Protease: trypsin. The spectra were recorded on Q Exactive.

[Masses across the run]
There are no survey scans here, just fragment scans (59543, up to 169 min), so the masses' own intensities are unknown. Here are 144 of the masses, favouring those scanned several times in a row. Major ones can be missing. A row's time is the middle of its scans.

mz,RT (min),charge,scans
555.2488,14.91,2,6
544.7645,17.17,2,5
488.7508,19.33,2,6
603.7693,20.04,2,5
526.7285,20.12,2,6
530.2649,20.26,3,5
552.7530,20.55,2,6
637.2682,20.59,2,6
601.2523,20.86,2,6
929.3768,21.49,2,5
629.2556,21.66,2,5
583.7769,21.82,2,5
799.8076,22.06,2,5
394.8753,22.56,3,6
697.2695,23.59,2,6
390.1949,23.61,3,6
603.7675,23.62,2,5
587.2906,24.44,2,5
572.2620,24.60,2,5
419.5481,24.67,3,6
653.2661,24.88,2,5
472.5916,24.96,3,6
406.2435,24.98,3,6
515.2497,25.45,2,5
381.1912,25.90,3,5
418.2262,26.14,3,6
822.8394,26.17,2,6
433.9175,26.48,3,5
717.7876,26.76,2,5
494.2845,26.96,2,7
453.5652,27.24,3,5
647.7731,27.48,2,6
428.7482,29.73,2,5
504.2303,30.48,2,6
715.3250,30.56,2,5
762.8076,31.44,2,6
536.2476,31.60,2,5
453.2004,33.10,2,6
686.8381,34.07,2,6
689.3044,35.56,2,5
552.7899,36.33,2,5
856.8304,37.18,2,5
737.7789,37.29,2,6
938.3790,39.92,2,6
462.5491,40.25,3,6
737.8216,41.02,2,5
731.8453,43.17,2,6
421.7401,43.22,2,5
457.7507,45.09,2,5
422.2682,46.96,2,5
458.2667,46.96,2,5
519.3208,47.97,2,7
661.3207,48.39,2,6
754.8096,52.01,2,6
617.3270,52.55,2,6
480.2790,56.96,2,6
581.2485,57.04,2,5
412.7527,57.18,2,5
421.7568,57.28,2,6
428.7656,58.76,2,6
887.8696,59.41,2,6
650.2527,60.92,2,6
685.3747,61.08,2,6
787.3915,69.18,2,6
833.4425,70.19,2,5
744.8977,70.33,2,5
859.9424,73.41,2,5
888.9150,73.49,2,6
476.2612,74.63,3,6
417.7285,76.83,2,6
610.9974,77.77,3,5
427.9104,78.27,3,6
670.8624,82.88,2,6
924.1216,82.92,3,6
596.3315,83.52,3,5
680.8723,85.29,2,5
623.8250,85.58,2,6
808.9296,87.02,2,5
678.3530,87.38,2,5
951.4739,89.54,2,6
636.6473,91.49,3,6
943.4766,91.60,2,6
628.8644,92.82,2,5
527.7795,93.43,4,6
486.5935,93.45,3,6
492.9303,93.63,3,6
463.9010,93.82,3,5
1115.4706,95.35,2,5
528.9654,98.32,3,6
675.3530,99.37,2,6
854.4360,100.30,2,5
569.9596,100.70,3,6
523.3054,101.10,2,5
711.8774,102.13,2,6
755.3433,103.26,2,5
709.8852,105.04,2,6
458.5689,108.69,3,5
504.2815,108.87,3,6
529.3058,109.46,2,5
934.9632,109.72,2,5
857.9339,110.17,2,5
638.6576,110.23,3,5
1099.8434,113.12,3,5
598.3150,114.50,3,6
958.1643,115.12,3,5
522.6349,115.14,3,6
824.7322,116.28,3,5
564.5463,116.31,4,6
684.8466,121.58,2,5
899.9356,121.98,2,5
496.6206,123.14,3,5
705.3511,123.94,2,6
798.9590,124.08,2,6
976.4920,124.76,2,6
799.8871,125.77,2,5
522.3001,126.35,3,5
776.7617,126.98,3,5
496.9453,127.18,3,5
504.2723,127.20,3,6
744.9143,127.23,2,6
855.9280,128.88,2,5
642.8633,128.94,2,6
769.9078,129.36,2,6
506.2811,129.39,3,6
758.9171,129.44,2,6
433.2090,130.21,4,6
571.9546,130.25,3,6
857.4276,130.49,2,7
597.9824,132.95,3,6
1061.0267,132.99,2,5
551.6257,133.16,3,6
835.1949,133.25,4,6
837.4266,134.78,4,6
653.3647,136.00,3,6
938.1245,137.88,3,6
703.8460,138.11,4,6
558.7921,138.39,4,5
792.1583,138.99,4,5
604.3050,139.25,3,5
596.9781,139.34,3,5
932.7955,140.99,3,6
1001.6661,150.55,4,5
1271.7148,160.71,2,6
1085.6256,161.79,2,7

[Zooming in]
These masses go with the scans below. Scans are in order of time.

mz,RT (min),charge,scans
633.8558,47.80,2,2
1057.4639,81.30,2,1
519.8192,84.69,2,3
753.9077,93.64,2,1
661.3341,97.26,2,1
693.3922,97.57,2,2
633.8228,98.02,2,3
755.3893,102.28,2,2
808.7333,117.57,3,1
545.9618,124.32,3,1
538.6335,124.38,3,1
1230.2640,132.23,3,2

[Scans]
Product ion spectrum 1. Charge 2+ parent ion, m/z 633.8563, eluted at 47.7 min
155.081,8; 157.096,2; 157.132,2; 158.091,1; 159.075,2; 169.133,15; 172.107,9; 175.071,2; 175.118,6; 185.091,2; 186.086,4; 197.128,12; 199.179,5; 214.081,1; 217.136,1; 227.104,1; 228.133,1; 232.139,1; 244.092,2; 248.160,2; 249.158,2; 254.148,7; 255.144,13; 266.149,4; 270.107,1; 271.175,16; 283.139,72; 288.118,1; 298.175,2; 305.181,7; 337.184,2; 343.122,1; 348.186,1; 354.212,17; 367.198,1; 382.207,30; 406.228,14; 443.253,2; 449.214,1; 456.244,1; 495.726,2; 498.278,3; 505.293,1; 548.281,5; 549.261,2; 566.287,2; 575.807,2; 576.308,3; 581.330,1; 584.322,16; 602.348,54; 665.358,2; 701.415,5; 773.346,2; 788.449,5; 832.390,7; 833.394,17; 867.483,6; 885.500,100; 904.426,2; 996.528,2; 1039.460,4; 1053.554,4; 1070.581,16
Identified fragments: 248.160 -> y2+, 305.181 -> y3+, 406.228 -> y4+, 505.293 -> y5+, 602.348 -> y6+, 701.415 -> y7+, 788.449 -> y8+, 885.500 -> y9+, 443.253 -> y9++, 1070.581 -> y11+, 584.322 -> y12++, 197.128 -> b2+, 254.148 -> b3+, 382.207 -> b4+, 566.287 -> b6+, 665.358 -> b7+, 867.483 -> y9-H2O+, 996.528 -> y10-NH3+, 498.278 -> y10-H2O++, 1053.554 -> y11-NH3+, 575.807 -> y12-NH3++, 548.281 -> b6-H2O+, 549.261 -> b6-NH3+, 169.133 -> a2+, 354.212 -> a4+, 155.081 -> internal PG, 157.096 -> internal PS-CO, 158.091 -> internal GQ-CO, 159.075 -> internal TG, 185.091 -> internal PS, 186.086 -> internal GQ, 283.139 -> internal PGQ, 298.175 -> internal PVT, 456.244 -> internal PVTGT, 581.330 -> internal PSVPVT
Peptide matches: {"VPGQPSVPVTGTK": "high"}

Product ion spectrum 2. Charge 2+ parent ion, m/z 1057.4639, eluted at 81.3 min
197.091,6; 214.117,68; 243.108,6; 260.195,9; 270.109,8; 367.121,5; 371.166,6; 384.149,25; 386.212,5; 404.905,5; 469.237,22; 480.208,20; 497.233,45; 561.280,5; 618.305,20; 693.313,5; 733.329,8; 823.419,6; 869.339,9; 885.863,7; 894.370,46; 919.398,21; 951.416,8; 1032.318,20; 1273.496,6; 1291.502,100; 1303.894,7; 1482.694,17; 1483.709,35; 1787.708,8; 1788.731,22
Identified fragments: none made
Peptide matches: unassigned

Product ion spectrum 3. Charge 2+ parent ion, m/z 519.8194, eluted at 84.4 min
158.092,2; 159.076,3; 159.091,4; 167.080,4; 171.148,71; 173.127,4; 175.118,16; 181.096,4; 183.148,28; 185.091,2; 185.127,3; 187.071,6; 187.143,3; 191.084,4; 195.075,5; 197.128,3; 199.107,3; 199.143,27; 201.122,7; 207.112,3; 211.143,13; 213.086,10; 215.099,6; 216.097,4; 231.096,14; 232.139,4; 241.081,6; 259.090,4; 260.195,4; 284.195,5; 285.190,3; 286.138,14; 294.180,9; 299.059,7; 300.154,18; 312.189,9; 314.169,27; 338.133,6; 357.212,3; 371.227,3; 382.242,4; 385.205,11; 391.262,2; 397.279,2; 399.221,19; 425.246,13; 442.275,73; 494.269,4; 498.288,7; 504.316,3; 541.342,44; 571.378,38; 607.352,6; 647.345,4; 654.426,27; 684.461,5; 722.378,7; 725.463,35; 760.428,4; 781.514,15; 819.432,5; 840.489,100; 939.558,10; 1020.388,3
Identified fragments: 175.118 -> y1+, 232.139 -> y2+, 442.275 -> y4+, 541.342 -> y5+, 654.426 -> y6+, 725.463 -> y7+, 840.489 -> y8+, 939.558 -> y9+, 199.143 -> b2+, 314.169 -> b3+, 385.205 -> b4+, 498.288 -> b5+, 158.092 -> y1-NH3+, 425.246 -> y4-NH3+, 171.148 -> a2+, 357.212 -> a4+, 159.076 -> internal DA-CO, 183.148 -> internal PI-CO, 185.127 -> internal AL, 187.071 -> internal DA, 197.128 -> internal VP, 211.143 -> internal PI, 215.099 -> internal VD, 284.195 -> internal ALV, 286.138 -> internal VDA, 300.154 -> internal DAL, 399.221 -> internal VDAL
Peptide matches: {"VVDALVPIGR": "high"}

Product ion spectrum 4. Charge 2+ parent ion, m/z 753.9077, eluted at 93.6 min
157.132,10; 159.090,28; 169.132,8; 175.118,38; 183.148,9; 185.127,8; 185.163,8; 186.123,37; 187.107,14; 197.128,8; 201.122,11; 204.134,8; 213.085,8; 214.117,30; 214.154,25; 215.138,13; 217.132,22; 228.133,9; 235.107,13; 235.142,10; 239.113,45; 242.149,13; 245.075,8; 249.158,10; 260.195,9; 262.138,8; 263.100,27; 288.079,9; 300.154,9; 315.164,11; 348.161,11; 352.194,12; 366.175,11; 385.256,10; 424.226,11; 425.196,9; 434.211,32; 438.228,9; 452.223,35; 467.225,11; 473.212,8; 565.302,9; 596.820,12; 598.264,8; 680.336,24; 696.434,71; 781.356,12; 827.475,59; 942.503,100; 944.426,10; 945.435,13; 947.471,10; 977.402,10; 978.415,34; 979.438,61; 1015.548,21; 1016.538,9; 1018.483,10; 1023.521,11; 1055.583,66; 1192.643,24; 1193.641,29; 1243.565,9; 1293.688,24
Identified fragments: 175.118 -> y1+, 385.256 -> y3+, 696.434 -> y6+, 827.475 -> y7+, 942.503 -> y8+, 1055.583 -> y9+, 1192.643 -> y10+, 596.820 -> y10++, 1293.688 -> y11+, 214.117 -> b2+, 315.164 -> b3+, 452.223 -> b4+, 565.302 -> b5+, 680.336 -> b6+, 434.211 -> b4-H2O+, 186.123 -> a2+, 424.226 -> a4+, 197.128 -> internal LT-H2O, 201.122 -> internal VT, 215.138 -> internal LT, 239.113 -> internal TH, 352.194 -> internal THI, 366.175 -> internal HID, 1193.641 -> y10+ isotope
Peptide matches: {"NVTHIDMPLTPLR": "high"}

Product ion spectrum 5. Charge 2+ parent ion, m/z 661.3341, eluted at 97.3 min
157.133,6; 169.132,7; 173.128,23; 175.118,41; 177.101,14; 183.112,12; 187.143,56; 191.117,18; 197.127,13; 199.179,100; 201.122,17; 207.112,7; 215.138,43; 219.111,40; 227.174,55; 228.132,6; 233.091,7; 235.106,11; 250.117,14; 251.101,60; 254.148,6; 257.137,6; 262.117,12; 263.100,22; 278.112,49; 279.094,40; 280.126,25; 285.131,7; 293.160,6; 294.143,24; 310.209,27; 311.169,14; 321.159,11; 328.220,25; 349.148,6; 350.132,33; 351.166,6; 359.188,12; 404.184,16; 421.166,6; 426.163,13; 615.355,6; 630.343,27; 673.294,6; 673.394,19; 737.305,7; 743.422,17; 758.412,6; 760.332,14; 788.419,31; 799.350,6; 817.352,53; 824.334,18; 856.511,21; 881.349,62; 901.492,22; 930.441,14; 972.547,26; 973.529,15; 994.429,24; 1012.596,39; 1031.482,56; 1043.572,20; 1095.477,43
Identified fragments: 175.118 -> y1+, 404.184 -> y4+, 737.305 -> y6+, 824.334 -> y7+, 881.349 -> y8+, 994.429 -> y9+, 1095.477 -> y10+, 227.174 -> b2+, 328.220 -> b3+, 760.332 -> y7-CH4SO+, 817.352 -> y8-CH4SO+, 930.441 -> y9-CH4SO+, 1031.482 -> y10-CH4SO+, 310.209 -> b3-H2O+, 199.179 -> a2+, 359.188 -> internal TLGS
Peptide matches: {"LITLGSWM(+15.99)GGDR": "low", "LLTLGSWM(+15.99)GGDR": "low"}

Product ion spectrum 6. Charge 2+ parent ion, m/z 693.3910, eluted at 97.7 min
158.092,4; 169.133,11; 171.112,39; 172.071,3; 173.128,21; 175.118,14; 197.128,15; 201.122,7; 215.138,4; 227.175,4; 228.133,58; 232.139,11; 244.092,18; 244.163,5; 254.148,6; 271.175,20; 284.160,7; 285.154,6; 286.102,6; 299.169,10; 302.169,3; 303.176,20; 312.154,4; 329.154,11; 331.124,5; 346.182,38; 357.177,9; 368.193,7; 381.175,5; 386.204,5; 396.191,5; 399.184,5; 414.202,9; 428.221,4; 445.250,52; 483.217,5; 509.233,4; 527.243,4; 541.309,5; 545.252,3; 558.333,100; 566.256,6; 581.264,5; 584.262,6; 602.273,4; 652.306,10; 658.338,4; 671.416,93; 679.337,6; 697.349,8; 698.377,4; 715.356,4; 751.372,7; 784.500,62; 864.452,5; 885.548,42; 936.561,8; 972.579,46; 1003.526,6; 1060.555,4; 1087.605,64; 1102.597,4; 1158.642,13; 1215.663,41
Identified fragments: 175.118 -> y1+, 232.139 -> y2+, 346.182 -> y3+, 445.250 -> y4+, 558.333 -> y5+, 671.416 -> y6+, 784.500 -> y7+, 885.548 -> y8+, 972.579 -> y9+, 1087.605 -> y10+, 1158.642 -> y11+, 1215.663 -> y12+, 171.112 -> b2+, 228.133 -> b3+, 299.169 -> b4+, 602.273 -> b7+, 715.356 -> b8+, 158.092 -> y1-NH3+, 329.154 -> y3-NH3+, 428.221 -> y4-NH3+, 541.309 -> y5-NH3+, 483.217 -> b6-H2O+, 584.262 -> b7-H2O+, 697.349 -> b8-H2O+, 271.175 -> a4+, 172.071 -> internal NG, 197.128 -> internal TL-H2O, 215.138 -> internal TL, 227.175 -> internal LI, 244.092 -> internal GAD, 284.160 -> internal STL-H2O, 302.169 -> internal STL, 331.124 -> internal GADS, 357.177 -> internal LGAD
Peptide matches: {"GLGADSTLILVNGR": "high"}

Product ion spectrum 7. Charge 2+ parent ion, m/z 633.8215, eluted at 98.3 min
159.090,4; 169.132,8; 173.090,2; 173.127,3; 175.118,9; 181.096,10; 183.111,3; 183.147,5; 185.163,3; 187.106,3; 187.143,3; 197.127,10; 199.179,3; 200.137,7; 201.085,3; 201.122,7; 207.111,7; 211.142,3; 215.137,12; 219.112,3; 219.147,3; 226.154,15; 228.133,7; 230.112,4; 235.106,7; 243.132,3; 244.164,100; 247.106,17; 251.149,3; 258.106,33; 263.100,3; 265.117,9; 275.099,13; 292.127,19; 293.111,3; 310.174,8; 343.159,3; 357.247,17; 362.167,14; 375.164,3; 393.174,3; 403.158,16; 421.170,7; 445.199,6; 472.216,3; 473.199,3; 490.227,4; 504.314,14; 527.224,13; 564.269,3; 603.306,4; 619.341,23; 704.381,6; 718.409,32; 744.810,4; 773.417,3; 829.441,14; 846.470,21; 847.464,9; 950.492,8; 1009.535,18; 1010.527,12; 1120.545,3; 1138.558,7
Identified fragments: 244.164 -> y2+, 357.247 -> y3+, 504.314 -> y4+, 619.341 -> y5+, 310.174 -> y5++, 718.409 -> y6+, 846.470 -> y7+, 1009.535 -> y8+, 1138.558 -> y9+, 258.106 -> b3+, 421.170 -> b4+, 226.154 -> y2-H2O+, 829.441 -> y7-NH3+, 403.158 -> b4-H2O+, 230.112 -> a3+, 393.174 -> a4+, 173.090 -> internal AE-CO, 183.147 -> internal LP-CO, 200.137 -> internal QV-CO, 201.085 -> internal AE, 211.142 -> internal LP, 228.133 -> internal QV, 235.106 -> internal DF-CO, 263.100 -> internal DF, 265.117 -> internal EY-CO, 275.099 -> internal EY-H2O, 292.127 -> internal YQ, 293.111 -> internal EY, 343.159 -> internal QVD, 362.167 -> internal VDF, 490.227 -> internal QVDF
Peptide matches: {"GAEYQVDFLPK": "high"}

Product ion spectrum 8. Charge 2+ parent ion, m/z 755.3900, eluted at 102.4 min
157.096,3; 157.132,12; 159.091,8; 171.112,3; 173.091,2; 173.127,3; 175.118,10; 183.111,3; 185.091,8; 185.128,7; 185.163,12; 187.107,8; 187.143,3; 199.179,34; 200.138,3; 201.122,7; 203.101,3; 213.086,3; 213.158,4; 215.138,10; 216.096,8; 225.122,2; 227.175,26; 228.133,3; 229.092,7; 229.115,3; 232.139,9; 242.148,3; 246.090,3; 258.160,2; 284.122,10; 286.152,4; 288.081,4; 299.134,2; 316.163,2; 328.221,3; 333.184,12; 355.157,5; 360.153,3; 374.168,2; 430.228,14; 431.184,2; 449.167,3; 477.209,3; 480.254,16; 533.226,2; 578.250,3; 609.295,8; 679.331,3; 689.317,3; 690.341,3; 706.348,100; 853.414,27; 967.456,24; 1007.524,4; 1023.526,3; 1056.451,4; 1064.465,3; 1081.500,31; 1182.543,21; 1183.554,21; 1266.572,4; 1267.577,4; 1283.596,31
Identified fragments: 175.118 -> y1+, 232.139 -> y2+, 333.184 -> y3+, 480.254 -> y4+, 609.295 -> y5+, 706.348 -> y6+, 853.414 -> y7+, 967.456 -> y8+, 1081.500 -> y9+, 1182.543 -> y10+, 1283.596 -> y11+, 227.175 -> b2+, 328.221 -> b3+, 316.163 -> y3-NH3+, 689.317 -> y6-NH3+, 1064.465 -> y9-NH3+, 1266.572 -> y11-NH3+, 199.179 -> a2+, 185.091 -> internal TT-H2O, 187.143 -> internal LT-CO, 203.101 -> internal TT, 215.138 -> internal LT, 216.096 -> internal TN, 229.092 -> internal NN, 374.168 -> internal FPE, 430.228 -> internal LTTN, 431.184 -> internal TTNN, 477.209 -> internal TNNF, 1183.554 -> y10+ isotope, 1267.577 -> y11-NH3+ isotope
Peptide matches: {"LLTTNNFPEFTGR": "high"}

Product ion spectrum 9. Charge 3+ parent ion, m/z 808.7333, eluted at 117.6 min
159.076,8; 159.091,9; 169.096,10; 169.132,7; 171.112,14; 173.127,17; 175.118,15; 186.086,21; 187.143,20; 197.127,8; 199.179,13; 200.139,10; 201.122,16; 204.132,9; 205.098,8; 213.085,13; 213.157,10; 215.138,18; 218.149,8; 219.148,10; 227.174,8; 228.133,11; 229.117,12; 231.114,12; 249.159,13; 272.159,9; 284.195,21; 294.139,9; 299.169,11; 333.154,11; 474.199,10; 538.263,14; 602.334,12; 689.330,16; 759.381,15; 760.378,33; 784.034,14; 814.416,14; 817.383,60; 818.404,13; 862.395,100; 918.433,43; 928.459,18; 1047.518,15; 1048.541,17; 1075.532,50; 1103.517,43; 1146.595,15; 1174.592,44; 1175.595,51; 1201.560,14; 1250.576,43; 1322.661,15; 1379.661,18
Identified fragments: 218.149 -> y2+, 689.330 -> y6+, 760.378 -> y7+, 817.383 -> y8+, 918.433 -> y9+, 1103.517 -> y11+, 1250.576 -> y12+, 186.086 -> b2+, 299.169 -> b3+, 602.334 -> b5+, 814.416 -> b7+, 928.459 -> b8+, 1075.532 -> b9+, 538.263 -> b9++, 1174.592 -> b10+, 200.139 -> y2-H2O+, 201.122 -> y2-NH3+, 1146.595 -> a10+, 159.076 -> internal TG, 205.098 -> internal FG, 213.085 -> internal PD, 333.154 -> internal FGQ, 474.199 -> internal PDNF, 159.091 -> Imm-W, 1175.595 -> b10+ isotope
Peptide matches: {"GQIFRPDNFVFGQTGAGNNWAK": "high"}

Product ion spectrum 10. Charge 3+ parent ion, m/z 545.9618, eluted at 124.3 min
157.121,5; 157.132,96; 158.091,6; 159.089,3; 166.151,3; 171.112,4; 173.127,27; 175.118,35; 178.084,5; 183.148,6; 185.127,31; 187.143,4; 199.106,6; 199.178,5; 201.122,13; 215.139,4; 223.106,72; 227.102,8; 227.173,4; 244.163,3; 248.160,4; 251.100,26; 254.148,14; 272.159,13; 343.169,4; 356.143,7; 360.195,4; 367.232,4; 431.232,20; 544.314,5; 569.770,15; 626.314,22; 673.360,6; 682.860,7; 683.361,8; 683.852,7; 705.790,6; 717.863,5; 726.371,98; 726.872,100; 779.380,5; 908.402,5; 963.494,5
Identified fragments: 175.118 -> y1+, 360.195 -> y3+, 431.232 -> y4+, 544.314 -> y5+, 673.360 -> y6+, 569.770 -> y11++, 626.314 -> y12++, 682.860 -> y13++, 726.371 -> y14++, 185.127 -> b2+, 272.159 -> b3+, 963.494 -> b10+, 158.091 -> y1-NH3+, 343.169 -> y3-NH3+, 717.863 -> y14-NH3++, 254.148 -> b3-H2O+, 367.232 -> b4-H2O+, 157.132 -> a2+, 244.163 -> a3+, 171.112 -> internal IG, 173.127 -> internal IS-CO, 199.178 -> internal II-CO, 201.122 -> internal IS, 227.173 -> internal II, 683.361 -> y13++ isotope, 726.872 -> y14++ isotope
Peptide matches: {"AISIIGLSADEIANAR + a sodium ion in place of a proton (+21.982 Da) (site open)": "fairly high"}

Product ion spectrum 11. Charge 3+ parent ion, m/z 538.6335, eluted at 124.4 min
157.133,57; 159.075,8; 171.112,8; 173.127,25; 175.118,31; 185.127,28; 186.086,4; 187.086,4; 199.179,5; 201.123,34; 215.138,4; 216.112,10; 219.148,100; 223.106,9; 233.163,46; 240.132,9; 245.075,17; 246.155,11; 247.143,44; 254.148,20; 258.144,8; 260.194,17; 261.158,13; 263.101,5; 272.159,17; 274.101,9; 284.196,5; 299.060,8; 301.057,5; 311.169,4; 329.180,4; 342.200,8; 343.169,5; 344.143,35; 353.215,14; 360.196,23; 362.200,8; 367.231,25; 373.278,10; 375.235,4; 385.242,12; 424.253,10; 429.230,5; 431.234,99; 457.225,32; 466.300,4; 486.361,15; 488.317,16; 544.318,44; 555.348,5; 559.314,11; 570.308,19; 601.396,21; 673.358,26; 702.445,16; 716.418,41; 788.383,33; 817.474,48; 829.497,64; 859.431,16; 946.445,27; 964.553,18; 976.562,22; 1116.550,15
Relative to scan 10, this peptide measures about 21.98 Da lighter. Shared peaks include that scan's b2+, b3+, y1+, y3+, y4+, y5+ and y6+.
Identified fragments: 175.118 -> y1+, 246.155 -> y2+, 360.196 -> y3+, 431.234 -> y4+, 544.318 -> y5+, 673.358 -> y6+, 788.383 -> y7+, 859.431 -> y8+, 946.445 -> y9+, 1116.550 -> y11+, 185.127 -> b2+, 272.159 -> b3+, 385.242 -> b4+, 555.348 -> b6+, 343.169 -> y3-NH3+, 254.148 -> b3-H2O+, 367.231 -> b4-H2O+, 157.133 -> a2+, 240.132 -> internal GLS-H2O, 258.144 -> internal GLS, 274.101 -> internal SAD, 284.196 -> internal IIG, 329.180 -> internal GLSA
Peptide matches: {"AISIIGLSADEIANAR": "high"}

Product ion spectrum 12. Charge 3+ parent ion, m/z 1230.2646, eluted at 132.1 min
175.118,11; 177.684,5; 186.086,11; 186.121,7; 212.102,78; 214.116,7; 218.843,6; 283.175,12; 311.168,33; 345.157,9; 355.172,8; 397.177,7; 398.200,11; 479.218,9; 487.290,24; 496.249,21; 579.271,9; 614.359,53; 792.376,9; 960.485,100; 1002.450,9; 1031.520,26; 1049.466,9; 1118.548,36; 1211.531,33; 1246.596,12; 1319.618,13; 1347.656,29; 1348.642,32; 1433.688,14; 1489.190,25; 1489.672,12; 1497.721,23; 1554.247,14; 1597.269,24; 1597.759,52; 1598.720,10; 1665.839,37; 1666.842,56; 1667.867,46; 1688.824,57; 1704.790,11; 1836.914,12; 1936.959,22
Identified fragments: 175.118 -> y1+, 487.290 -> y4+, 960.485 -> y8+, 1031.520 -> y9+, 1118.548 -> y10+, 1246.596 -> y11+, 1347.656 -> y12+, 1688.824 -> y15+, 1936.959 -> y17+, 1597.269 -> y28++, 186.086 -> b2+, 397.177 -> b4+, 496.249 -> b5+, 479.218 -> b5-NH3+, 311.168 -> internal PNV, 398.200 -> internal PNVS, 1597.759 -> y28++ isotope
Peptide matches: {"ANPNVSIQEVTGNQHYTFPMLTQSAPFNDVNVR": "fairly high"}

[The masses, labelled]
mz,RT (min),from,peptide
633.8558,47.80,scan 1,VPGQPSVPVTGTK
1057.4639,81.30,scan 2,unknown
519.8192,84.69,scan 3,VVDALVPIGR
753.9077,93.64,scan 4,NVTHIDMPLTPLR
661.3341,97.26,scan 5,LITLGSWM(+15.99)GGDR (I or L uncertain)
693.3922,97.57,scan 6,GLGADSTLILVNGR
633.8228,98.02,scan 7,GAEYQVDFLPK
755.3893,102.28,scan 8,LLTTNNFPEFTGR
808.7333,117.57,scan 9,GQIFRPDNFVFGQTGAGNNWAK
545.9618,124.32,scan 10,AISIIGLSADEIANAR with a sodium ion in place of a proton (+21.982 Da) (unlocalised)
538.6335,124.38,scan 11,AISIIGLSADEIANAR
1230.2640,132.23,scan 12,ANPNVSIQEVTGNQHYTFPMLTQSAPFNDVNVR